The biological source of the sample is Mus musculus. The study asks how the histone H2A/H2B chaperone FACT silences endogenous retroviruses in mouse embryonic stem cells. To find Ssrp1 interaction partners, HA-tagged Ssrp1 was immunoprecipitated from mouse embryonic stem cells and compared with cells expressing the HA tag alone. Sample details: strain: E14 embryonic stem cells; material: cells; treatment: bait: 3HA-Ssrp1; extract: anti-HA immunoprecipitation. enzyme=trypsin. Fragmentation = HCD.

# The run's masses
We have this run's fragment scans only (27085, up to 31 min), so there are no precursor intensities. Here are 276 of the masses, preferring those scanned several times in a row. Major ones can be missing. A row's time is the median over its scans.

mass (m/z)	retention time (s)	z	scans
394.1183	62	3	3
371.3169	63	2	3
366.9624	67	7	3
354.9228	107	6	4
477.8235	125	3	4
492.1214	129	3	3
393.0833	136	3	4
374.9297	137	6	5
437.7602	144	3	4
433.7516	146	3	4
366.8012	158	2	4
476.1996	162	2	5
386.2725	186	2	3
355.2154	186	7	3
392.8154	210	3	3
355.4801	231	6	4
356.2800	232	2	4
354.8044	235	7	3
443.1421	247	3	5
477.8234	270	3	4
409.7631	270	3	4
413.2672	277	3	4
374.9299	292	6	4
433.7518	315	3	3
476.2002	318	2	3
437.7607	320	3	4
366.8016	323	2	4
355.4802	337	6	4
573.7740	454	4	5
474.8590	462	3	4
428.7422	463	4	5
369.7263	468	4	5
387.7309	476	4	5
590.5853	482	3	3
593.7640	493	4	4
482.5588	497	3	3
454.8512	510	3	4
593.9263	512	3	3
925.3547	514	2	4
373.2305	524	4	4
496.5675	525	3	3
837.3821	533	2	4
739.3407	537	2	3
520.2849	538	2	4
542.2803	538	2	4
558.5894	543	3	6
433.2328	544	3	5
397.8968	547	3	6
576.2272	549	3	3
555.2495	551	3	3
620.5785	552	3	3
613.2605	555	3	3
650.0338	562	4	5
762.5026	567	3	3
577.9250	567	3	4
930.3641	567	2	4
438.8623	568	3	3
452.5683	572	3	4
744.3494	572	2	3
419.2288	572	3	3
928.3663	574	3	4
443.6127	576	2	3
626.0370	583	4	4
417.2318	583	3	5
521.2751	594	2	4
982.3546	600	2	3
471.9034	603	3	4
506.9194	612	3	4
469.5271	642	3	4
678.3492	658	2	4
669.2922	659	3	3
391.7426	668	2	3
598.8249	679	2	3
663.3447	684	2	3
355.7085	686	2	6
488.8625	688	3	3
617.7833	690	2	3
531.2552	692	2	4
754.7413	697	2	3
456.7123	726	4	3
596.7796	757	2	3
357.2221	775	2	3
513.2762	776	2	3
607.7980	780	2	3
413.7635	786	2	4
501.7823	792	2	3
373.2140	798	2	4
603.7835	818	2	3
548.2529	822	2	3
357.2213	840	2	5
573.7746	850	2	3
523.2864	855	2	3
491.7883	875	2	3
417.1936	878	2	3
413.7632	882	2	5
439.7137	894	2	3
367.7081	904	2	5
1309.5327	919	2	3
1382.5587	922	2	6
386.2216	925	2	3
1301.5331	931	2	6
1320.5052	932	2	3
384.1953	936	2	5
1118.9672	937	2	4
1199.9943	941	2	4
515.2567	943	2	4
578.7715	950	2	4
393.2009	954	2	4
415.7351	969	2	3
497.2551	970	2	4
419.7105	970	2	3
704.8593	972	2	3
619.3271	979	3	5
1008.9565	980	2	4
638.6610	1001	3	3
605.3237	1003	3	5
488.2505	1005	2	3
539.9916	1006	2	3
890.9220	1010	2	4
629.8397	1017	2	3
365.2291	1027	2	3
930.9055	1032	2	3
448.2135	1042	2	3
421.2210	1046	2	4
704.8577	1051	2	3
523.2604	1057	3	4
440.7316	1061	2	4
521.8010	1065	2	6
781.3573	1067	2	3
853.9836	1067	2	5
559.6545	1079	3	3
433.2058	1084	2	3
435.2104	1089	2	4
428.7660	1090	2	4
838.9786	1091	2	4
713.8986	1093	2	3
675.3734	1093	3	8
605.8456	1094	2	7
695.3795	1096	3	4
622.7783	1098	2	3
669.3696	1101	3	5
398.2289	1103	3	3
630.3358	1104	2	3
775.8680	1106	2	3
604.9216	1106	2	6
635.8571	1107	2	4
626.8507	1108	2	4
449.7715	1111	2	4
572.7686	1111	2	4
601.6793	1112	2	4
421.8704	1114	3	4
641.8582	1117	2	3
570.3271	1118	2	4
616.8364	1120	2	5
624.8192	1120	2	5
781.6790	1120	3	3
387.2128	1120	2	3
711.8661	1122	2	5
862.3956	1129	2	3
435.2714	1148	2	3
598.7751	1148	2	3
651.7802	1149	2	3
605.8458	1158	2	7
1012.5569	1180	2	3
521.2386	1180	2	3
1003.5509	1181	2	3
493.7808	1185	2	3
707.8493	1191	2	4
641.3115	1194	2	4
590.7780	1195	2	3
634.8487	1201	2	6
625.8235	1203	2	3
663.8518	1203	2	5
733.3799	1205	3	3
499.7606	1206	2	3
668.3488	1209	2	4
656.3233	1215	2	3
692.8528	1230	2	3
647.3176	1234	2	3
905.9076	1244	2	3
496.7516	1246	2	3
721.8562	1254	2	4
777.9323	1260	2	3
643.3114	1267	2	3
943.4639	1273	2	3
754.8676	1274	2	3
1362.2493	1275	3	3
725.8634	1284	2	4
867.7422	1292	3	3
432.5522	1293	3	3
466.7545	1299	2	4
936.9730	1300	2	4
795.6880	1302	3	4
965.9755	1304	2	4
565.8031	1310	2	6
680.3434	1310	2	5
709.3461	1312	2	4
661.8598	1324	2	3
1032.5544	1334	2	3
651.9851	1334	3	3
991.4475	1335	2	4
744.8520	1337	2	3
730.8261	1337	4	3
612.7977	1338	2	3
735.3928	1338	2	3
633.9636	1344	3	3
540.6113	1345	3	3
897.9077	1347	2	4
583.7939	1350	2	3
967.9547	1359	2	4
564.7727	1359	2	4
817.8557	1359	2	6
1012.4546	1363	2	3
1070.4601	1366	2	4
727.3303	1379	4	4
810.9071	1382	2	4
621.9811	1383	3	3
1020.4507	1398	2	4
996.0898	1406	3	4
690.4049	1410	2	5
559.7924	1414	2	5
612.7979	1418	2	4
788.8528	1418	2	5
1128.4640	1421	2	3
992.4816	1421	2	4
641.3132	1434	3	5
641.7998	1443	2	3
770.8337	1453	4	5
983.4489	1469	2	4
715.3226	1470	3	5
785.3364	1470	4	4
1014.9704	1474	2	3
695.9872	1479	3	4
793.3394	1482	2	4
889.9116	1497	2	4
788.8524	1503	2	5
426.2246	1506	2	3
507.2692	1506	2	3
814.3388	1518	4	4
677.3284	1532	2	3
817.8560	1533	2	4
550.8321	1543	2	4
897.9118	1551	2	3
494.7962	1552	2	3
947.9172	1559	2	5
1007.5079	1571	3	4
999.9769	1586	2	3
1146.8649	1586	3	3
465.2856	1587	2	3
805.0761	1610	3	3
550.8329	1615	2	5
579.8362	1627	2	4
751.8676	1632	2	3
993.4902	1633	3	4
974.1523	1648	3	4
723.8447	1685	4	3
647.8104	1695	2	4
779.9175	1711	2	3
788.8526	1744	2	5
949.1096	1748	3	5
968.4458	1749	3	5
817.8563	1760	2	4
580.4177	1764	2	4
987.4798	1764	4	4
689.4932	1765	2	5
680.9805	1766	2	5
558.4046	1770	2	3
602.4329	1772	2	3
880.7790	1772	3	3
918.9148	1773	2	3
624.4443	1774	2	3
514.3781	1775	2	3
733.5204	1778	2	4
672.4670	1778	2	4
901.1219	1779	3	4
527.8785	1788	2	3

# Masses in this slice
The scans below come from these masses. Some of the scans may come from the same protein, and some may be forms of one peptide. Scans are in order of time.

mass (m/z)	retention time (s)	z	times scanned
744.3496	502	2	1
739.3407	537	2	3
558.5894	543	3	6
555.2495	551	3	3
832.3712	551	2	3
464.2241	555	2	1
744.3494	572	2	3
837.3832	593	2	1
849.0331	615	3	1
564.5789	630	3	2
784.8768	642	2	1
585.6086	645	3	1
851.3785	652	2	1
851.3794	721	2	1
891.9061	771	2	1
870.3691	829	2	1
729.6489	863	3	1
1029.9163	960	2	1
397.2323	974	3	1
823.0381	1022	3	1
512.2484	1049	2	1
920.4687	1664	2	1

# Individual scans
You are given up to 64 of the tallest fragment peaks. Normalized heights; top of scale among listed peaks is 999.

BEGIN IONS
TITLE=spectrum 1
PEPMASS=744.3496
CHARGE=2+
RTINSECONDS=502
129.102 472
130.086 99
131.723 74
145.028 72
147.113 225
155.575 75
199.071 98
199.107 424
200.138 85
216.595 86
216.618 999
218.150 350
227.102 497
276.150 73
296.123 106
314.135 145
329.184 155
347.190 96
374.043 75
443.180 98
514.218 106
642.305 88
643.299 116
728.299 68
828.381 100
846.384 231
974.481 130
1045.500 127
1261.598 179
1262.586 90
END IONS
Top hit: PESEAKGEPESEAK
Estimated probability: 99%
Protein: Germ cell nuclear acidic protein (Gcna, A0A1D9BZF0)
Annotation: b(2) 227.102, y(1)-H2O 129.102, a(2) 199.107, y(2) 218.150, y(8) 846.384, y(1) 147.113, y(12) 1261.598, y(3)-H2O 329.184, b(3) 314.135, y(9) 974.481, y(10) 1045.500, y(6)-NH3 643.299, b(5) 514.218, b(3)-H2O 296.123, b(8) 828.381, y(1)-NH3 130.086, b(4) 443.180, y(3) 347.190, b(6) 642.305, y(2)-H2O 200.138

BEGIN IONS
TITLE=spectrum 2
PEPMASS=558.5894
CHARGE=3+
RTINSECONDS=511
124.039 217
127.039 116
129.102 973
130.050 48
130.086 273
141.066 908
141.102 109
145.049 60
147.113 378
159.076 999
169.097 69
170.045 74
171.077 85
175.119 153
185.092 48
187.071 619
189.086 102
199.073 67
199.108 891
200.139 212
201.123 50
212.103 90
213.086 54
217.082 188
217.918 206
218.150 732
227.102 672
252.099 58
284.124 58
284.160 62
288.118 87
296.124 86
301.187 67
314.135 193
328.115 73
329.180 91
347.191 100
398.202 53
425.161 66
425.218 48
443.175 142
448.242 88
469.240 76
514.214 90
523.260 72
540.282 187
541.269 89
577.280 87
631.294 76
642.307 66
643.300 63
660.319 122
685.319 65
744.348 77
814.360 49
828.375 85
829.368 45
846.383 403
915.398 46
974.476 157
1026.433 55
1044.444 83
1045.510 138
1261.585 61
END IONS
Against scan 1, the neutral mass is about 186.06 Da heavier. The peaks in common include that scan's y(1), y(2), y(3), y(8), y(9), y(10) and y(12). Moved by the same mass: that scan's b(6) to 828.375 (b(8) here).
Top hit: GEPESEAKGEPESEAK
Estimated probability: 99%
Protein: Germ cell nuclear acidic protein (Gcna, A0A1D9BZF0)
Annotation: a(2) 159.076, y(1)-H2O 129.102, y(2) 218.150, b(2) 187.071, y(8) 846.383, y(1) 147.113, y(1)-NH3 130.086, y(2)-H2O 200.139, int(PES) 314.135, y(9) 974.476, int(EPES) 443.175, y(10) 1045.510, y(6) 660.319, y(3) 347.191, y(3)-H2O 329.180, int(PESEA) 514.214, int(SEA) 288.118, int(PES-H2O) 296.124, b(8) 828.375, y(14)²⁺ 744.348, y(12)²⁺ 631.294, y(10)²⁺ 523.260, y(6)-H2O 642.307, y(6)-NH3 643.300, y(12) 1261.585, b(3) 284.124, y(2)-NH3 201.123

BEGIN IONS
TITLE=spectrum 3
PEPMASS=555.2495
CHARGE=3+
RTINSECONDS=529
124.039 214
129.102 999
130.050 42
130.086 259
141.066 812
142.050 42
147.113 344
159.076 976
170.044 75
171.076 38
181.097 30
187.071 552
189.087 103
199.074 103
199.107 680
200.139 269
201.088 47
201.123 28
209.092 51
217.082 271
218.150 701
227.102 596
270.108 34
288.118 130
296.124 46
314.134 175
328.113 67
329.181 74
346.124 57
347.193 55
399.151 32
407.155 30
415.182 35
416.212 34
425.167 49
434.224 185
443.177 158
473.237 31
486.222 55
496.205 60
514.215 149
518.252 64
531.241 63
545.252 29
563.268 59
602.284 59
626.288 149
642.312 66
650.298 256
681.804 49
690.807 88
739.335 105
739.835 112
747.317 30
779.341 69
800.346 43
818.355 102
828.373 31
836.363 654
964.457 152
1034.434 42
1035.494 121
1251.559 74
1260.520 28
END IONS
Top hit: GEPESEAKGESESEAK
Estimated probability: 99%
Protein: Germ cell nuclear acidic protein (Gcna, A0A1D9BZF0)
Annotation: y(1)-H2O 129.102, a(2) 159.076, y(2) 218.150, int(EP-CO) 199.107, y(8) 836.363, int(EP) 227.102, b(2) 187.071, y(1) 147.113, int(ES) 217.082, y(2)-H2O 200.139, y(1)-NH3 130.086, y(6) 650.298, y(4) 434.224, int(PES) 314.134, int(EPES) 443.177, y(9) 964.457, y(12)²⁺ 626.288, int(PESEA) 514.215, int(SEA) 288.118, y(10) 1035.494, y(14)²⁺ 13C 739.835, y(14)²⁺ 739.335, int(ES-CO) 189.087, y(8)-H2O 818.355, y(13)²⁺ 690.807, y(12) 1251.559, y(3)-H2O 329.181, y(7) 779.341, int(ESE-H2O) 328.113, int(PESEAK) 642.312, y(10)²⁺ 518.252, y(5) 563.268, int(ESE) 346.124, y(3) 347.193, int(EP-H2O) 209.092, y(13)-H2O²⁺ 681.804, int(EA) 201.088, int(PES-H2O) 296.124, y(4)-H2O 416.212, int(SEA-H2O) 270.108, b(8) 828.373, y(5)-H2O 545.252, y(2)-NH3 201.123

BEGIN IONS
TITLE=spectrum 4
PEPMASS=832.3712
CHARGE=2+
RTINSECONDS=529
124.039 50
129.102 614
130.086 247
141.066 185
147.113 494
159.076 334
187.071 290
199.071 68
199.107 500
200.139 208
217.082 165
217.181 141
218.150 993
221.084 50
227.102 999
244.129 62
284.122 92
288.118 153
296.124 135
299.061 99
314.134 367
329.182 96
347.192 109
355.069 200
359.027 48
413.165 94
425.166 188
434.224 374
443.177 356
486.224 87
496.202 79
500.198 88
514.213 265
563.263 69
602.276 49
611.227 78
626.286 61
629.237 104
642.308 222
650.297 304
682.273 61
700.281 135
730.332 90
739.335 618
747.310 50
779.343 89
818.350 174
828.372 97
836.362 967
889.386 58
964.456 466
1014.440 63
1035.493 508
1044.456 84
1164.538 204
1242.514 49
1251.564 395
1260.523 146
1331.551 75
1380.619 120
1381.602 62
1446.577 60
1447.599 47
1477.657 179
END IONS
The same neutral mass as scan 3, at another charge and at about the same time. The peaks in common include scan 3's y(6), y(7), y(8), y(9), y(10), y(12), y(12)²⁺ and y(14)²⁺.
Top hit: GEPESEAKGESESEAK
Estimated probability: 99%
Protein: Germ cell nuclear acidic protein (Gcna, A0A1D9BZF0)
Annotation: int(EP) 227.102, y(2) 218.150, y(8) 836.362, y(14)²⁺ 739.335, y(1)-H2O 129.102, y(10) 1035.493, int(EP-CO) 199.107, y(1) 147.113, y(9) 964.456, y(12) 1251.564, y(4) 434.224, int(PES) 314.134, int(EPES) 443.177, a(2) 159.076, y(6) 650.297, b(2) 187.071, int(PESEA) 514.213, y(1)-NH3 130.086, int(PESEAK) 642.308, y(2)-H2O 200.139, y(11) 1164.538, y(14) 1477.657, y(8)-H2O 818.350, int(ES) 217.082, int(SEA) 288.118, int(PES-H2O) 296.124, b(7) 700.281, y(13) 1380.619, y(3) 347.192, b(6) 629.237, b(8) 828.372, y(3)-H2O 329.182, b(4) 413.165, b(3) 284.122, y(14)-H2O²⁺ 730.332, y(7) 779.343, b(5) 500.198, b(6)-H2O 611.227, y(5) 563.263, int(ES-H2O) 199.071, b(10) 1014.440, y(12)²⁺ 626.286, b(7)-H2O 682.273, b(14) 1446.577

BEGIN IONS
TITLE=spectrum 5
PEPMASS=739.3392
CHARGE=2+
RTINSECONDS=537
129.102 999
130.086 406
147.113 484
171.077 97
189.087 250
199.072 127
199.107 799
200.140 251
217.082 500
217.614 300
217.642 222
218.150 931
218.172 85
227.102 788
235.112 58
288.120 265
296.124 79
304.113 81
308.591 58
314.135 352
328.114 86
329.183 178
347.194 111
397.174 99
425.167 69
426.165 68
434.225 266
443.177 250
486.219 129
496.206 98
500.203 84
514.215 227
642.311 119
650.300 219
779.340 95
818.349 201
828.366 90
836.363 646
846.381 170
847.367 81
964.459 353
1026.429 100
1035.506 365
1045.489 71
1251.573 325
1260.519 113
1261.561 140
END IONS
Compared with scan 3, the neutral mass is about 186.06 Da lighter. The peaks in common include scan 3's y(3), y(4), y(6), y(7), y(8), y(9), y(10) and y(12). Moved by the same mass: that scan's b(8) to 642.311 (b(6) here).
Top hit: PESEAKGESESEAK
Estimated probability: 99%
Protein: Germ cell nuclear acidic protein (Gcna, A0A1D9BZF0)
Annotation: y(1)-H2O 129.102, y(2) 218.150, a(2) 199.107, b(2) 227.102, y(8) 836.363, int(ES) 217.082, y(1) 147.113, y(1)-NH3 130.086, y(10) 1035.506, y(9) 964.459, b(3) 314.135, y(12) 1251.573, y(4) 434.225, int(SEA) 288.120, y(2)-H2O 200.140, b(4) 443.177, int(ES-CO) 189.087, b(5) 514.215, y(6) 650.300, y(8)-H2O 818.349, y(3)-H2O 329.183, a(5) 486.219, int(ES-H2O) 199.072, b(6) 642.311, b(12) 1260.519, y(3) 347.194, b(10)-H2O 1026.429, b(5)-H2O 496.206, y(7) 779.340, b(8) 828.366, int(SES) 304.113, b(3)-H2O 296.124, b(4)-H2O 425.167

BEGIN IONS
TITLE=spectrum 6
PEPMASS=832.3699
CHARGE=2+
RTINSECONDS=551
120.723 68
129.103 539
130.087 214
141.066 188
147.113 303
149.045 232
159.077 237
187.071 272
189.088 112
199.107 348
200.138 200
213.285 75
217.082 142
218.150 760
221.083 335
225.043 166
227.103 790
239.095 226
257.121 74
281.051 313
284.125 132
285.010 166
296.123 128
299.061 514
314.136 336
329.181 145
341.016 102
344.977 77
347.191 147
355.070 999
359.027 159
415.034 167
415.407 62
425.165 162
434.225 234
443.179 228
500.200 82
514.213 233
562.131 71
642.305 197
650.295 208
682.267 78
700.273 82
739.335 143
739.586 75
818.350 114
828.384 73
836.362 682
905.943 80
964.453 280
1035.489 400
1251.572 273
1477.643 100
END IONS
Same neutral mass as scan 3, at another charge and at about the same time. Shared peaks include that scan's y(3), y(4), y(6), y(8), y(9), y(10), y(12) and y(14)²⁺.
Top hit: GEPESEAKGESESEAK
Estimated probability: 99%
Protein: Germ cell nuclear acidic protein (Gcna, A0A1D9BZF0)
Annotation: y(2) 218.150, y(8) 836.362, y(1)-H2O 129.103, y(10) 1035.489, int(PES) 314.136, y(1) 147.113, y(9) 964.453, y(12) 1251.572, b(2) 187.071, a(2) 159.077, y(4) 434.225, int(PESEA) 514.213, int(EPES) 443.179, y(1)-NH3 130.087, y(6) 650.295, y(2)-H2O 200.138, int(PESEAK) 642.305, y(3) 347.191, y(3)-H2O 329.181, y(14)²⁺ 739.335, b(3) 284.125, int(PES-H2O) 296.123, y(8)-H2O 818.350, y(14) 1477.643, b(7) 700.273, b(5) 500.200, b(7)-H2O 682.267, b(8) 828.384

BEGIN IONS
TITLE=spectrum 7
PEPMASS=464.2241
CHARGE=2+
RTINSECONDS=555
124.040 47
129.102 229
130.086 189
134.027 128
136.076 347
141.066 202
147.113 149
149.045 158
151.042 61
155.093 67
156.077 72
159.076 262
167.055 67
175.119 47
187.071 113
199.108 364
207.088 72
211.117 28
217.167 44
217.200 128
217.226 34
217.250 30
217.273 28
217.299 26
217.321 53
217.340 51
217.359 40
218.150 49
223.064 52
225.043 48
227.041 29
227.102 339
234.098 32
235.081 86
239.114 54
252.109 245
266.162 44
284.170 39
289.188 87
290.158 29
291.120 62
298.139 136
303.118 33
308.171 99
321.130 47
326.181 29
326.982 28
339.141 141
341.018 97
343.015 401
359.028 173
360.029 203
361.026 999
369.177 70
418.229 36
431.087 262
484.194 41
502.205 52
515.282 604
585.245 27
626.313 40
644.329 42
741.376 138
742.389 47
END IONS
Top hit: GEPEPEAAK
Estimated probability: 99%
Protein: Germ cell nuclear acidic protein (Gcna, A0A1D9BZF0)
Annotation: y(5) 515.282, a(2) 159.076, y(1)-H2O 129.102, y(1)-NH3 130.086, y(1) 147.113, y(7) 741.376, int(PEA) 298.139, b(2) 187.071, y(3) 289.188, int(PEAA) 369.177, y(2) 218.150, y(6) 644.329, y(6)-H2O 626.313, y(4) 418.229

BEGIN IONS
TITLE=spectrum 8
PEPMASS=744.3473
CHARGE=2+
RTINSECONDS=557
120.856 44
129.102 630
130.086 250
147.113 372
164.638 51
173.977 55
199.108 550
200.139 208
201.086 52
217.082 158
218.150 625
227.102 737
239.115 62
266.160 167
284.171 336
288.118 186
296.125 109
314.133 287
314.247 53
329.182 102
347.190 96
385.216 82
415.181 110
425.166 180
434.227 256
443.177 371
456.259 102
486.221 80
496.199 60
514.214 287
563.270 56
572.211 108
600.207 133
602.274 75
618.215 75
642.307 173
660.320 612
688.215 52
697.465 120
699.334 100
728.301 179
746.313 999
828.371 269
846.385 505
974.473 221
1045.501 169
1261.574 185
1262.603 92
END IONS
The same precursor as scan 1. The peaks in common include scan 1's b(8), y(1), y(2), y(3), y(8), y(9), y(10) and y(12).
Top hit: PESEAKGEPESEAK
Estimated probability: 99%
Protein: Germ cell nuclear acidic protein (Gcna, A0A1D9BZF0)
Annotation: b(2) 227.102, y(1)-H2O 129.102, y(2) 218.150, y(6) 660.320, a(2) 199.108, y(8) 846.385, y(1) 147.113, b(4) 443.177, b(5) 514.214, b(3) 314.133, b(8) 828.371, y(4) 434.227, y(1)-NH3 130.086, y(9) 974.473, y(2)-H2O 200.139, int(SEA) 288.118, y(12) 1261.574, b(4)-H2O 425.166, b(6) 642.307, y(10) 1045.501, int(ES) 217.082, y(8)-NH3²⁺ 415.181, b(3)-H2O 296.125, y(3)-H2O 329.182, b(7) 699.334, y(3) 347.190, a(5) 486.221, b(5)-H2O 496.199, y(5) 563.270, int(EA) 201.086

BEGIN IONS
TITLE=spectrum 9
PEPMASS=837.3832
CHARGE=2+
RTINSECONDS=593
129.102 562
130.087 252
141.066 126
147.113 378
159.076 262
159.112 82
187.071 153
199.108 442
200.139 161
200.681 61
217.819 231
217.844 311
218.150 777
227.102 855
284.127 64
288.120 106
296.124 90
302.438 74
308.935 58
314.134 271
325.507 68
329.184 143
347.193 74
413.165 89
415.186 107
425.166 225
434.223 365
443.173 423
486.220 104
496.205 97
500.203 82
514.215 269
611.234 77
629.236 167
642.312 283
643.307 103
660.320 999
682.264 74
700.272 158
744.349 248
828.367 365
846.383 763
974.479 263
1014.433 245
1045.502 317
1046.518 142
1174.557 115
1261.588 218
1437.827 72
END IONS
The same neutral mass as scan 2, at another charge. The peaks in common include that scan's y(2), y(3), y(6), y(8), y(9), y(10), y(12) and y(14)²⁺.
Top hit: GEPESEAKGEPESEAK
Estimated probability: 99%
Protein: Germ cell nuclear acidic protein (Gcna, A0A1D9BZF0)
Annotation: y(6) 660.320, int(EP) 227.102, y(2) 218.150, y(8) 846.383, y(1)-H2O 129.102, int(EP-CO) 199.108, int(EPES) 443.173, y(1) 147.113, y(4) 434.223, b(8) 828.367, y(10) 1045.502, y(6)-H2O 642.312, int(PES) 314.134, int(PESEA) 514.215, y(9) 974.479, a(2) 159.076, y(1)-NH3 130.087, y(14)²⁺ 744.349, b(10) 1014.433, y(12) 1261.588, b(6) 629.236, y(2)-H2O 200.139, b(7) 700.272, b(2) 187.071, y(3)-H2O 329.184, y(11) 1174.557, y(8)-NH3²⁺ 415.186, int(SEA) 288.120, int(PES-H2O) 296.124, b(4) 413.165, b(5) 500.203, b(6)-H2O 611.234, b(7)-H2O 682.264, y(3) 347.193, b(3) 284.127

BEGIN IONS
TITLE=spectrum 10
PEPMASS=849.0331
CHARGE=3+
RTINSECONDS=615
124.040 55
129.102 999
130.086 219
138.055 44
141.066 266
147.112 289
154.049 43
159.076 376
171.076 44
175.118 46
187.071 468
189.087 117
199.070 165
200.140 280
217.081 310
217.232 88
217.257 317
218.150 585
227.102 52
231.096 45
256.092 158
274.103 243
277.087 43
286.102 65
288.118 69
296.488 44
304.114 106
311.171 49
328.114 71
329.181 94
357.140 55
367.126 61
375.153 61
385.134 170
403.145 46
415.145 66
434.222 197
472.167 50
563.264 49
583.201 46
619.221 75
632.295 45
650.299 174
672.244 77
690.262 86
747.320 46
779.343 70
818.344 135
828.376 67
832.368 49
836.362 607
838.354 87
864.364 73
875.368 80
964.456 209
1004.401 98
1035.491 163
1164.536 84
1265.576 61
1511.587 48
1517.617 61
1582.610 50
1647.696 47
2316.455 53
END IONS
Top hit: GESESEAKGEM(+15.99)ETEAKGESESEAK
Estimated probability: 99%
Protein: Germ cell nuclear acidic protein (Gcna, A0A1D9BZF0)
Annotation: y(1)-H2O 129.102, y(8) 836.362, y(2) 218.150, b(2) 187.071, a(2) 159.076, int(ES) 217.081, y(1) 147.112, y(2)-H2O 200.140, b(3) 274.103, y(1)-NH3 130.086, y(9) 964.456, y(4) 434.222, y(6) 650.299, b(4)-H2O 385.134, int(ES-H2O) 199.070, y(10) 1035.491, b(3)-H2O 256.092, b(8) 818.344, int(ES-CO) 189.087, int(SES) 304.114, b(10) 1004.401, y(3)-H2O 329.181, b(7) 690.262, y(11) 1164.536, b(9) 875.368, b(7)-H2O 672.244, b(6) 619.221, y(16)²⁺ 864.364, y(7) 779.343, int(SEA) 288.118, int(SES-H2O) 286.102, a(4) 375.153, b(15)-CH4SO 1517.617, y(12) 1265.576, b(5)-H2O 472.167, y(5) 563.264, y(16)-CH4SO²⁺ 832.368, b(4) 403.145, int(ET) 231.096, y(6)-H2O 632.295, int(EM(+15.99)) 277.087

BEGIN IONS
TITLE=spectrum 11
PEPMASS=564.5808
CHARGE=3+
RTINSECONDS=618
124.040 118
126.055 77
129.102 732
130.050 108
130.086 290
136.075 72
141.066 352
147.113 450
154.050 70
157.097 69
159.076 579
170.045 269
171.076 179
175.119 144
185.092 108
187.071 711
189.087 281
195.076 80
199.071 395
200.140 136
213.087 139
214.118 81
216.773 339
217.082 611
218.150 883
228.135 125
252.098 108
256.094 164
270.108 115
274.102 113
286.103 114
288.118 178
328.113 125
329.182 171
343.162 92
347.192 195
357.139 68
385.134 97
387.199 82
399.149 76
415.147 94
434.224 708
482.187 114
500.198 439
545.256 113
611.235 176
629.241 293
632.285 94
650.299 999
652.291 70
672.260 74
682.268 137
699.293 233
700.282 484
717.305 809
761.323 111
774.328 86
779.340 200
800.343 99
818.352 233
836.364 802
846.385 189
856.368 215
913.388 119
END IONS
Compared with scan 4, the neutral mass is about 27.99 Da heavier. Shared peaks include scan 4's b(7), y(1), y(2), y(3), y(4), y(6), y(7) and y(8). Shifted by that mass: that scan's b(8) to 856.368.
Top hit: GEPESEAK(+27.99)GESESEAK
Estimated probability: 90%
Protein: Germ cell nuclear acidic protein (Gcna, A0A1D9BZF0)
Annotation: y(6) 650.299, y(2) 218.150, y(8) 836.364, y(1)-H2O 129.102, b(2) 187.071, y(4) 434.224, int(ES) 217.082, a(2) 159.076, b(7) 700.282, y(1) 147.113, b(5) 500.198, int(ES-H2O) 199.071, b(6) 629.241, y(1)-NH3 130.086, int(ES-CO) 189.087, y(8)-H2O 818.352, b(8) 856.368, y(7) 779.340, y(3) 347.192, int(SEA) 288.118, b(6)-H2O 611.235, y(3)-H2O 329.182, int(GES-H2O) 256.094, b(7)-H2O 682.268, y(2)-H2O 200.140, int(AK(+27.99)) 228.135, b(9) 913.388, int(SEA-H2O) 270.108, b(5)-H2O 482.187, y(5)-H2O 545.256, int(GES) 274.102, y(6)-H2O 632.285, int(K(+27.99)GE) 343.162, int(K(+27.99)G) 214.118

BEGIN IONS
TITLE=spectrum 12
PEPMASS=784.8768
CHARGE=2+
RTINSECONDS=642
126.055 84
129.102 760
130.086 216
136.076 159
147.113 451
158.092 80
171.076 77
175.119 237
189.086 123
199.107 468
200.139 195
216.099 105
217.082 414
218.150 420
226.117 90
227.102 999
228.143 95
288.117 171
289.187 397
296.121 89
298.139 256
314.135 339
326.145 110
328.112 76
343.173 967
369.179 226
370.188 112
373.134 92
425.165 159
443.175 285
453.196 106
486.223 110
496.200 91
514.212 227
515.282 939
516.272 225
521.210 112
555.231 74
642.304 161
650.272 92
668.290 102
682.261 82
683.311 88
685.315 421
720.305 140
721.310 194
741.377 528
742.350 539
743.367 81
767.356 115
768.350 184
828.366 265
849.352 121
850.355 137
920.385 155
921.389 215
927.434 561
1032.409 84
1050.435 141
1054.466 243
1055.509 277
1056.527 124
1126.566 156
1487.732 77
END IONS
Against scan 7, the neutral mass is about 641.31 Da heavier. Recurring here: that scan's y(1), y(2), y(3), y(5) and y(7). Moved by the same mass: scan 7's b(2) to 828.366 (b(8) here).
Top hit: PESEAKGEPEPEAAK
Estimated probability: 99%
Protein: Germ cell nuclear acidic protein (Gcna, A0A1D9BZF0)
Annotation: b(2) 227.102, y(5) 515.282, y(1)-H2O 129.102, y(9) 927.434, y(7) 741.377, a(2) 199.107, y(1) 147.113, y(2) 218.150, int(ES) 217.082, y(3) 289.187, b(3) 314.135, b(4) 443.175, b(8) 828.366, int(PEA) 298.139, b(10) 1054.466, b(5) 514.212, int(PEAA) 369.179, y(1)-NH3 130.086, y(2)-H2O 200.139, int(SEA) 288.117, b(6) 642.304, b(4)-H2O 425.165, y(11) 1126.566, int(ES-CO) 189.086, int(EPEP) 453.196, b(5)-H2O 496.200, b(3)-H2O 296.121

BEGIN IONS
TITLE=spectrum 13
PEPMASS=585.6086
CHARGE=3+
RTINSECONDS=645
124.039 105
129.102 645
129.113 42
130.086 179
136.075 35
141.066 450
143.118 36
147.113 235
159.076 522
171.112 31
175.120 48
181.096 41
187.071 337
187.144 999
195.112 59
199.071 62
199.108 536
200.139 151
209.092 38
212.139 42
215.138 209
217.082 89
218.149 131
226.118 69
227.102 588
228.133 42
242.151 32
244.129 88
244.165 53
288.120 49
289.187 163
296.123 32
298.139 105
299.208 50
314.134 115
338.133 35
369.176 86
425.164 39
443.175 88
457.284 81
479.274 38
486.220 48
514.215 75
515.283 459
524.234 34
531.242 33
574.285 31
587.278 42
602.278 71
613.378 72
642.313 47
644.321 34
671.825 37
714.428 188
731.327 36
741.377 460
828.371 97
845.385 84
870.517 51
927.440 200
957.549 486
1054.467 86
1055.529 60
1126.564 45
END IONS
Relative to scan 12, the neutral mass is about 186.06 Da heavier. Recurring here: scan 12's y(1), y(2), y(3), y(5), y(7), y(9) and y(11). Shifted by that mass: scan 12's b(6) to 828.371 (b(8) here).
Top hit: GEPESEAKGEPEPEAAK
Estimated probability: 99%
Protein: Germ cell nuclear acidic protein (Gcna, A0A1D9BZF0)
Annotation: y(1)-H2O 129.102, a(2) 159.076, y(7) 741.377, y(5) 515.283, b(2) 187.071, y(1) 147.113, y(9) 927.440, y(1)-NH3 130.086, y(3) 289.187, y(2)-H2O 200.139, y(2) 218.149, int(PES) 314.134, int(PEA) 298.139, b(8) 828.371, int(EPES) 443.175, int(PEAA) 369.176, int(PESEA) 514.215, y(10) 1055.529, int(SEA) 288.120, y(11) 1126.564, y(13)²⁺ 671.825, y(6) 644.321, int(PEPEA) 524.234, int(PES-H2O) 296.123

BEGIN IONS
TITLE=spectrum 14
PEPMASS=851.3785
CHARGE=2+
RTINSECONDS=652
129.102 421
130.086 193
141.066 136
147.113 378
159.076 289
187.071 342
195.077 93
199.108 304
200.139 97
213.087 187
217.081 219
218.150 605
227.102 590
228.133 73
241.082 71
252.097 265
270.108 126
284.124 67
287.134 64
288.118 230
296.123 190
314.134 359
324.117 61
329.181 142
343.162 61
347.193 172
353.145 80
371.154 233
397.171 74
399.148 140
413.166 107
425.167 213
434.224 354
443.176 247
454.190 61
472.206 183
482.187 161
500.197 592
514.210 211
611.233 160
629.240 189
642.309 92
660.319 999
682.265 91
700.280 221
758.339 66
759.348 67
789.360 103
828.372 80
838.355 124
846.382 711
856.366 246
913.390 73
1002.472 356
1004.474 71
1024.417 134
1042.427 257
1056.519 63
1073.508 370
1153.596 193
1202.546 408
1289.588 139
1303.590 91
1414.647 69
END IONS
Compared with scan 9, the neutral mass is about 27.99 Da heavier. Shared peaks include that scan's b(6), b(7), y(1), y(2), y(3), y(4), y(6) and y(8). Shifted by that mass: scan 9's b(8) to 856.366, b(10) to 1042.427, y(9) to 1002.472, y(10) to 1073.508, y(11) to 1202.546.
Top hit: GEPESEAK(+27.99)GEPESEAK
Estimated probability: 90%
Protein: Germ cell nuclear acidic protein (Gcna, A0A1D9BZF0)
Annotation: y(6) 660.319, y(8) 846.382, y(2) 218.150, b(5) 500.197, int(EP) 227.102, y(1)-H2O 129.102, y(11) 1202.546, y(1) 147.113, y(10) 1073.508, int(PES) 314.134, y(9) 1002.472, y(4) 434.224, b(2) 187.071, int(EP-CO) 199.108, a(2) 159.076, b(10) 1042.427, int(EPES) 443.176, b(8) 856.366, int(SEA) 288.118, b(7) 700.280, int(ES) 217.081, int(PESEA) 514.210, y(1)-NH3 130.086, int(PES-H2O) 296.123, b(6) 629.240, a(5) 472.206, y(3) 347.193, b(5)-H2O 482.187, b(6)-H2O 611.233, y(3)-H2O 329.181, y(12) 1289.588, b(10)-H2O 1024.417, int(SEA-H2O) 270.108, b(8)-H2O 838.355, b(4) 413.166, y(7) 789.360, y(2)-H2O 200.139, y(6)-H2O 642.309, b(7)-H2O 682.265, y(8)-H2O 828.372, int(AK(+27.99)) 228.133, b(9) 913.390, b(3) 284.124, y(14)²⁺ 758.339, int(K(+27.99)GE) 343.162

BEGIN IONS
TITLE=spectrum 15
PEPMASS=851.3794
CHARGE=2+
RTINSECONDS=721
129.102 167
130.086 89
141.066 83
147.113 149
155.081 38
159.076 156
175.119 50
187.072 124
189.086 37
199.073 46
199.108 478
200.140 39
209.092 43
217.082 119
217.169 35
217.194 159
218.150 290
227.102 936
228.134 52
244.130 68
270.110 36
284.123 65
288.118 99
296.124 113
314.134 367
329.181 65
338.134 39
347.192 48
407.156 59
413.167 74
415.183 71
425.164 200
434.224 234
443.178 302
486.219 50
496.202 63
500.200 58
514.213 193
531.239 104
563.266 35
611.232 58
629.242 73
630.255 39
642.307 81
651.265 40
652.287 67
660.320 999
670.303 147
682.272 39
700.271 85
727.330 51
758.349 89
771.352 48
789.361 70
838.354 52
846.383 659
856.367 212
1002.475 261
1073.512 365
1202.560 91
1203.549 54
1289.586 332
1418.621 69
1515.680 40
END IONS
The same precursor as scan 14. Recurring here: that scan's y(6), y(7), y(8), y(9), y(10), y(11), y(12) and y(14)²⁺.
Top hit: GEPESEAK(+27.99)GEPESEAK
Estimated probability: 90%
Protein: Germ cell nuclear acidic protein (Gcna, A0A1D9BZF0)
Annotation: y(6) 660.320, int(EP) 227.102, y(8) 846.383, int(EP-CO) 199.108, int(PES) 314.134, y(10) 1073.512, y(12) 1289.586, int(EPES) 443.178, y(2) 218.150, y(9) 1002.475, y(4) 434.224, b(8) 856.367, int(PESEA) 514.213, y(1)-H2O 129.102, a(2) 159.076, y(1) 147.113, int(PESEAK(+27.99)) 670.303, b(2) 187.072, int(ES) 217.082, int(PES-H2O) 296.124, int(SEA) 288.118, y(11) 1202.560, y(14)²⁺ 758.349, y(1)-NH3 130.086, b(7) 700.271, y(6)-H2O 642.307, b(4) 413.167, b(6) 629.242, y(8)-NH3²⁺ 415.183, y(7) 789.361, y(13) 1418.621, b(3) 284.123, y(3)-H2O 329.181, b(6)-H2O 611.232, b(5) 500.200, int(AK(+27.99)) 228.134, b(8)-H2O 838.354, y(7)-H2O 771.352, y(3) 347.192, int(ES-H2O) 199.073, int(EP-H2O) 209.092, y(14) 1515.680, b(7)-H2O 682.272, y(2)-H2O 200.140, int(ES-CO) 189.086, int(SEA-H2O) 270.110, y(5) 563.266

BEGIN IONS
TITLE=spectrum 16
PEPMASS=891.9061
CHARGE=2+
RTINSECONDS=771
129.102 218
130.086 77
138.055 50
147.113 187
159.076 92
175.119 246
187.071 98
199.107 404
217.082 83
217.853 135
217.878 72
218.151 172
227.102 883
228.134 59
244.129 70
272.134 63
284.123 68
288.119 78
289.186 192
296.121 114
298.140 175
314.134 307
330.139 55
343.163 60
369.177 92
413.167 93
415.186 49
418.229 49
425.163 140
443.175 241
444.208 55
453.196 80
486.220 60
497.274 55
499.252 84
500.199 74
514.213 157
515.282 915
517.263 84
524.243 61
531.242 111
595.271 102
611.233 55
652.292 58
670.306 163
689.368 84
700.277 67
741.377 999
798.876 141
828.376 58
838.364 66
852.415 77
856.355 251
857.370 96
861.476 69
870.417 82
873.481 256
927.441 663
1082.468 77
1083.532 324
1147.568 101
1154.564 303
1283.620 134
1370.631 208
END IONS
Against scan 13, the neutral mass is about 27.99 Da heavier. The peaks in common include scan 13's b(2), y(1), y(2), y(3), y(5), y(7) and y(9). Moved by the same mass: that scan's y(10) to 1083.532, y(11) to 1154.564.
Top hit: GEPESEAK(+27.99)GEPEPEAAK
Estimated probability: 90%
Protein: Germ cell nuclear acidic protein (Gcna, A0A1D9BZF0)
Annotation: y(7) 741.377, y(5) 515.282, int(EP) 227.102, y(9) 927.441, int(EP-CO) 199.107, y(10) 1083.532, int(PES) 314.134, y(11) 1154.564, int(EPES) 443.175, y(1)-H2O 129.102, y(13) 1370.631, y(3) 289.186, y(1) 147.113, int(PEA) 298.140, y(2) 218.151, int(PESEAK(+27.99)) 670.306, int(PESEA) 514.213, y(15)²⁺ 798.876, y(12) 1283.620, int(PEPEAA) 595.271, b(2) 187.071, b(4) 413.167, a(2) 159.076, int(PEAA) 369.177, int(ES) 217.082, y(8) 870.417, int(EPEP) 453.196, int(SEA) 288.119, y(1)-NH3 130.086, y(8)-H2O 852.415, b(5) 500.199, b(3) 284.123, b(7) 700.277, b(8)-H2O 838.364, int(K(+27.99)GE) 343.163, int(AK(+27.99)) 228.134, y(5)-H2O 497.274, b(6)-H2O 611.233, int(SEAK(+27.99)) 444.208, y(4) 418.229

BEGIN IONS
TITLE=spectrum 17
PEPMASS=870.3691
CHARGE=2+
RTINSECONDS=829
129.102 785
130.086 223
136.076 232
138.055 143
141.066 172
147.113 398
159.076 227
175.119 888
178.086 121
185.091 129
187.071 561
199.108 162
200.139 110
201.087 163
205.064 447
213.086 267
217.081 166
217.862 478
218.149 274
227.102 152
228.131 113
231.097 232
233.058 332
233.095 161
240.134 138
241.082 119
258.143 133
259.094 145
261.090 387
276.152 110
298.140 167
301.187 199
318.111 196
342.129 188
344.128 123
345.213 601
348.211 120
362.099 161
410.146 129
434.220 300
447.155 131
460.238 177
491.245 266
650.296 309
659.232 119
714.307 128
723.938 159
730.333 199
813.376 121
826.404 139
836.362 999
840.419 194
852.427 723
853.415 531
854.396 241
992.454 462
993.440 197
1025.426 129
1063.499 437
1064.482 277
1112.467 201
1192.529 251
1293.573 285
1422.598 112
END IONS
Relative to scan 10, the neutral mass is about 805.35 Da lighter. Shared peaks include scan 10's b(2), y(1), y(2), y(4), y(6) and y(8).
Top hit: GEMETEAK(+27.99)GESESEAK
Estimated probability: 90%
Protein: Germ cell nuclear acidic protein (Gcna, A0A1D9BZF0)
Annotation: y(8) 836.362, y(1)-H2O 129.102, b(2) 187.071, y(9) 992.454, y(10) 1063.499, y(1) 147.113, y(6) 650.296, y(4) 434.220, y(12) 1293.573, y(2) 218.149, y(11) 1192.529, a(2) 159.076, y(1)-NH3 130.086, b(3) 318.111, b(4) 447.155, b(6)-H2O 659.232, y(13) 1422.598, y(2)-H2O 200.139

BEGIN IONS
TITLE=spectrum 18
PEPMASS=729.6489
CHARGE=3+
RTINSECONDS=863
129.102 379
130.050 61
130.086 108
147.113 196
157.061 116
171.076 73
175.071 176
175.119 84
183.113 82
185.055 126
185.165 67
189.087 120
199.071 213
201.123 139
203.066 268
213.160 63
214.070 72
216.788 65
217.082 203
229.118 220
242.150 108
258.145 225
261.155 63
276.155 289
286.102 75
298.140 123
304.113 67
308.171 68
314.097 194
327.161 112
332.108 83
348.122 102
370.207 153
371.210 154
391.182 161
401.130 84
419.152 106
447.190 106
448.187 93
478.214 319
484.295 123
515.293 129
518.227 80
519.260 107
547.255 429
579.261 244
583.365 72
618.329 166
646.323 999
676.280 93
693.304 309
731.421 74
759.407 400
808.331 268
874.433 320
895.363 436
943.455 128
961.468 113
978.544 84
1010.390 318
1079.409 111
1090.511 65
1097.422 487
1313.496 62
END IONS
Top hit: KASC[+58.0055]VVIDSESDSDNTSDEK
Estimated probability: 90%
Protein: Germ cell nuclear acidic protein (Gcna, A0A1D9BZF0)
Annotation: b(6) 646.323, y(10) 1097.422, y(8) 895.363, b(5) 547.255, b(7) 759.407, y(1)-H2O 129.102, b(8) 874.433, y(4) 478.214, y(9) 1010.390, y(6) 693.304, y(2) 276.155, int(DS) 203.066, y(7) 808.331, y(5) 579.261, y(2)-H2O 258.145, int(ID) 229.118, int(SE-H2O) 199.071, int(SE) 217.082, y(1) 147.113, int(DSE-H2O) 314.097, int(DS-CO) 175.071, a(6) 618.329, y(3) 391.182, int(ID-CO) 201.123, b(9)-H2O 943.455, int(DS-H2O) 185.055, int(TS) 189.087, b(9) 961.468, y(10)-H2O 1079.409, y(1)-NH3 130.086, a(5) 519.260, int(SC[+58.0055]VV) 447.190, int(SC[+58.0055]V) 348.122, b(4) 448.187, y(6)-NH3 676.280, int(DSE) 332.108, b(2)-NH3 183.113, int(SES-H2O) 286.102, int(TS-H2O) 171.076, int(VI-CO) 185.165, int(SES) 304.113, b(10) 1090.511, int(VI) 213.160, y(12) 1313.496

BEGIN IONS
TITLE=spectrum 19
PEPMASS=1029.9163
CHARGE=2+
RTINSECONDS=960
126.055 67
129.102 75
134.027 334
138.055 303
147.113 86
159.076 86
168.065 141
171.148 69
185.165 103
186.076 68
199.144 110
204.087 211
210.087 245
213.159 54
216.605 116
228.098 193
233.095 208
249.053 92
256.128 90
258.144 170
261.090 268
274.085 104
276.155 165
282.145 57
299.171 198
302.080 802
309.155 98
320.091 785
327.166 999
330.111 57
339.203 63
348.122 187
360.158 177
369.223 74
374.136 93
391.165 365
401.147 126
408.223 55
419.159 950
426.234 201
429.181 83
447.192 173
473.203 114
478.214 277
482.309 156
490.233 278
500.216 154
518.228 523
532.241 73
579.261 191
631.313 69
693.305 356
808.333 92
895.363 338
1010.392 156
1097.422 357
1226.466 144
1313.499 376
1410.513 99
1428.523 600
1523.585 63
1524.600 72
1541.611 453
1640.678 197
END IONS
Compared with scan 18, the neutral mass is about 128.11 Da lighter. The peaks in common include scan 18's y(4), y(5), y(6), y(7), y(8), y(9), y(10) and y(12). Shifted by that mass: scan 18's b(5) to 419.159 (b(4) here), b(6) to 518.228 (b(5) here), b(7) to 631.313 (b(6) here).
Top hit: ASC[+58.0055]VVIDSESDSDNTSDEK
Estimated probability: 90%
Protein: Germ cell nuclear acidic protein (Gcna, A0A1D9BZF0)
Annotation: b(4) 419.159, b(3)-H2O 302.080, b(3) 320.091, y(13) 1428.523, b(5) 518.228, y(14) 1541.611, y(12) 1313.499, a(4) 391.165, y(10) 1097.422, y(6) 693.305, y(8) 895.363, a(5) 490.233, y(4) 478.214, int(C[+58.0055]V) 261.090, int(C[+58.0055]V-CO) 233.095, y(15) 1640.678, y(5) 579.261, int(SC[+58.0055]V) 348.122, int(C[+58.0055]VV) 360.158, int(SC[+58.0055]VV) 447.192, y(2)-H2O 258.144, y(2) 276.155, y(9) 1010.392, b(5)-H2O 500.216, y(11) 1226.466, b(4)-H2O 401.147, int(VV) 199.144, int(VI-CO) 185.165, y(13)-H2O 1410.513, y(7) 808.333, int(SC[+58.0055]) 249.053, y(1) 147.113, b(2) 159.076, y(1)-H2O 129.102, y(14)-H2O 13C 1524.600, int(VV-CO) 171.148, b(6) 631.313, y(14)-H2O 1523.585, int(SC[+58.0055]V-H2O) 330.111, int(VI) 213.159

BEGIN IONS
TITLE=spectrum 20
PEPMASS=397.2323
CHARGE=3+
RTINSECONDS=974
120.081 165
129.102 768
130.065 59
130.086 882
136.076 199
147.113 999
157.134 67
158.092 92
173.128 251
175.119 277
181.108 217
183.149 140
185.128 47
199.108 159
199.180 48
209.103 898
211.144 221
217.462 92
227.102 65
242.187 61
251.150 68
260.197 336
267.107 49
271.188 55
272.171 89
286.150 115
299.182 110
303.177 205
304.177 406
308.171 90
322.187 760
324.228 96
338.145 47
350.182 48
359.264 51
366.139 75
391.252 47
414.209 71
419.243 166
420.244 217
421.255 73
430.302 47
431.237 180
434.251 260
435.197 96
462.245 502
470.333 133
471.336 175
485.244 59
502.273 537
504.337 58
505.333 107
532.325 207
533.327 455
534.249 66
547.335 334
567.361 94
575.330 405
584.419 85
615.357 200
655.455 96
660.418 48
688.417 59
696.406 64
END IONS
Top hit: RAAYLLAQQR
Estimated probability: 99%
Protein: Germ cell nuclear acidic protein (Gcna, A0A1D9BZF0)
Annotation: y(4) 502.273, b(4) 462.245, b(5) 575.330, a(5) 547.335, y(1) 175.119, a(4) 434.251, y(2) 303.177, y(5) 615.357, imm(Y) 136.076, y(3) 431.237, y(2)-NH3 286.150, b(3) 299.182, y(1)-NH3 158.092, y(3)-NH3 414.209, b(6) 688.417, y(4)-NH3 485.244, a(3) 271.188, a(6) 660.418
Likely co-fragmented peptide: HAIPIIK, charge 2, m/z 396.26; its peaks: y(1) 147.113, b(2) 209.103, y(2) 260.197, b(3) 322.187, b(4) 419.243, y(4) 470.333, b(5) 532.325

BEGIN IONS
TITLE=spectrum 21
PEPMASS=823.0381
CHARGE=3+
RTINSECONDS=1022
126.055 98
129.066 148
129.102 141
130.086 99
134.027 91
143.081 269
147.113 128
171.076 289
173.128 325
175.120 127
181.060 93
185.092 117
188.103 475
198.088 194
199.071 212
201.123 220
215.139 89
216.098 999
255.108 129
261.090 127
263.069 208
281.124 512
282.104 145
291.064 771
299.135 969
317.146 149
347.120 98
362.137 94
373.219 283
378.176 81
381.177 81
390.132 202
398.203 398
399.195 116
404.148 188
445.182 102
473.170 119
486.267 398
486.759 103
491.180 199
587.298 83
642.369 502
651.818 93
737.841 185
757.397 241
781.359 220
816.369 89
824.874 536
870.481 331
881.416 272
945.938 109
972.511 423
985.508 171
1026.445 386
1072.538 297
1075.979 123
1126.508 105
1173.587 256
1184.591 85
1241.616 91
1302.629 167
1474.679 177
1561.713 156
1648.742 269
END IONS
Top hit: NTTVC[+58.0055]EISSGDETSDIDRPGGQK
Estimated probability: 90%
Protein: Germ cell nuclear acidic protein (Gcna, A0A1D9BZF0)
Annotation: b(2) 216.098, b(3)-H2O 299.135, int(C[+58.0055]E) 291.064, y(16)²⁺ 824.874, y(6) 642.369, a(2) 188.103, y(5) 486.267, b(4)-H2O 398.203, y(19)²⁺ 1026.445, y(8) 870.481, int(TV-CO) 173.128, y(10) 1072.538, y(17)²⁺ 881.416, y(16) 1648.742, y(11) 1173.587, y(7) 757.397, int(TV) 201.123, y(15)²⁺ 781.359, b(2)-NH3 199.071, int(C[+58.0055]E-CO) 263.069, int(VC[+58.0055]E) 390.132, int(TVC[+58.0055]E) 491.180, b(2)-H2O 198.088, int(C[+58.0055]EI) 404.148, y(14)²⁺ 737.841, y(14) 1474.679, y(9) 985.508, y(12) 1302.629, y(15) 1561.713, b(3) 317.146, y(1)-H2O 129.102, y(1) 147.113, int(VC[+58.0055]) 261.090, y(20)²⁺ 1075.979, y(18)²⁺ 945.938, y(21)²⁺ 1126.508, y(1)-NH3 130.086, int(SSGD) 347.120, int(TVC[+58.0055]) 362.137, y(12)²⁺ 651.818, y(16)-NH3²⁺ 816.369, y(11)²⁺ 587.298

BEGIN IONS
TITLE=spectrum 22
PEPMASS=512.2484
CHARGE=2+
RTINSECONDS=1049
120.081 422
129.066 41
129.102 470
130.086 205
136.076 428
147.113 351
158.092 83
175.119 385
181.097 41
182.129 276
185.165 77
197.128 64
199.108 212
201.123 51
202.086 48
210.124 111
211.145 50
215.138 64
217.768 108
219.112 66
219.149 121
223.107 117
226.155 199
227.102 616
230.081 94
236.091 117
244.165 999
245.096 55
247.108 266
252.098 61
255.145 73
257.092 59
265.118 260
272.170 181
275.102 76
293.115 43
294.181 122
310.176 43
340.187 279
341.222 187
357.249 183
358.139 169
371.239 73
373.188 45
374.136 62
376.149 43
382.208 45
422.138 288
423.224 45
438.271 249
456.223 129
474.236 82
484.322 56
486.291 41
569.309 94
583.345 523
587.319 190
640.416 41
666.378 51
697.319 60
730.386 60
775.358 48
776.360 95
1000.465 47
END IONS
Top hit: EYM(+15.99)PELPK with an M+1 precursor
Estimated probability: 99%
Protein: Germ cell nuclear acidic protein (Gcna, A0A1D9BZF0)
Annotation: y(2) 244.165, y(5) 583.345, y(1)-H2O 129.102, imm(Y) 136.076, y(1) 147.113, b(3)-H2O 422.138, int(PEL) 340.187, a(2) 265.118, y(1)-NH3 130.086, y(2)-H2O 226.155, y(3) 357.249, b(2)-H2O 275.102, int(M(+15.99)PE) 374.136, y(6) 730.386, y(6)-CH4SO 666.378, b(3)-CH4SO 376.149, b(2) 293.115, y(4) 486.291

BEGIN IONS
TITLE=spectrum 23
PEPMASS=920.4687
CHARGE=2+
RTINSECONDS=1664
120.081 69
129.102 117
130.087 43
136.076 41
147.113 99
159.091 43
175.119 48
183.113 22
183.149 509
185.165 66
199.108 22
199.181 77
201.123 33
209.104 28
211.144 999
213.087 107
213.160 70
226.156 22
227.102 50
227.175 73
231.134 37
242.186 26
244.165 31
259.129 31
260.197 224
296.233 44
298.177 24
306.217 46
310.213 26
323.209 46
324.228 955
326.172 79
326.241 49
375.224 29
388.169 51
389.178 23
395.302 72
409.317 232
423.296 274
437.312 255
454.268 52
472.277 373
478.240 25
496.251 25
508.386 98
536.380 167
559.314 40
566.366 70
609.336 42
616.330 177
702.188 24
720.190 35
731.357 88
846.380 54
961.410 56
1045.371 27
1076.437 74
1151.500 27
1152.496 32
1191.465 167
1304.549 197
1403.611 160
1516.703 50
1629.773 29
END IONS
Top hit: LPLIVIDDDDDGSPDLK
Estimated probability: 99%
Protein: Germ cell nuclear acidic protein (Gcna, A0A1D9BZF0)
Annotation: b(2) 211.144, b(3) 324.228, a(2) 183.149, y(4) 472.277, int(PLIV) 423.296, b(4) 437.312, a(4) 409.317, y(2) 260.197, y(12) 1304.549, y(6) 616.330, b(5) 536.380, y(11) 1191.465, y(13) 1403.611, y(1)-H2O 129.102, int(PD) 213.087, y(1) 147.113, a(5) 508.386, y(7) 731.357, int(PDL) 326.172, int(LI-CO) 199.181, y(10) 1076.437, int(LI) 227.175, int(IV) 213.160, int(IV-CO) 185.165, y(9) 961.410, y(8) 846.380, y(4)-H2O 454.268, y(14) 1516.703, int(LIV) 326.241, b(3)-H2O 306.217, a(3) 296.233, y(1)-NH3 130.087, y(5) 559.314, y(15) 1629.773, y(3) 375.224, y(2)-H2O 242.186

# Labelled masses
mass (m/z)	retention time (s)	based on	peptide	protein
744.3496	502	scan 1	PESEAKGEPESEAK	Gcna
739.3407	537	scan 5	PESEAKGESESEAK	Gcna
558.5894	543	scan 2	GEPESEAKGEPESEAK	Gcna
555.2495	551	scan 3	GEPESEAKGESESEAK	Gcna
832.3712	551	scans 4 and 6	GEPESEAKGESESEAK	Gcna
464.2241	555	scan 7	GEPEPEAAK	Gcna
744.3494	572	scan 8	PESEAKGEPESEAK	Gcna
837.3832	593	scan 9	GEPESEAKGEPESEAK	Gcna
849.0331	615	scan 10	GESESEAKGEM(+15.99)ETEAKGESESEAK	Gcna
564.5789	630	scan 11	GEPESEAK(+27.99)GESESEAK	Gcna
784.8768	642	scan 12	PESEAKGEPEPEAAK	Gcna
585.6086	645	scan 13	GEPESEAKGEPEPEAAK	Gcna
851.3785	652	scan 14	GEPESEAK(+27.99)GEPESEAK	Gcna
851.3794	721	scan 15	GEPESEAK(+27.99)GEPESEAK	Gcna
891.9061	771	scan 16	GEPESEAK(+27.99)GEPEPEAAK	Gcna
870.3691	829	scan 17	GEMETEAK(+27.99)GESESEAK	Gcna
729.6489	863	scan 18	KASC[+58.0055]VVIDSESDSDNTSDEK	Gcna
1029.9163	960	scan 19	ASC[+58.0055]VVIDSESDSDNTSDEK	Gcna
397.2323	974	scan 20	RAAYLLAQQR	Gcna
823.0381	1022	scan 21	NTTVC[+58.0055]EISSGDETSDIDRPGGQK	Gcna
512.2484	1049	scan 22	EYM(+15.99)PELPK with an M+1 precursor	Gcna
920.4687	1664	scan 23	LPLIVIDDDDDGSPDLK	Gcna

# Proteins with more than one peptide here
- Scans 1, 2, 3, 4, 5, 6, 7, 8, 9, 10, 11, 12, 13, 14, 15, 16, 17, 18, 19, 20, 21, 22 and 23: 15 peptides of Germ cell nuclear acidic protein (Gcna, A0A1D9BZF0). These scans cover residues 53-60, 63-122, 175-190, 199-230, 335-351 and 385-394 of its 507 residues.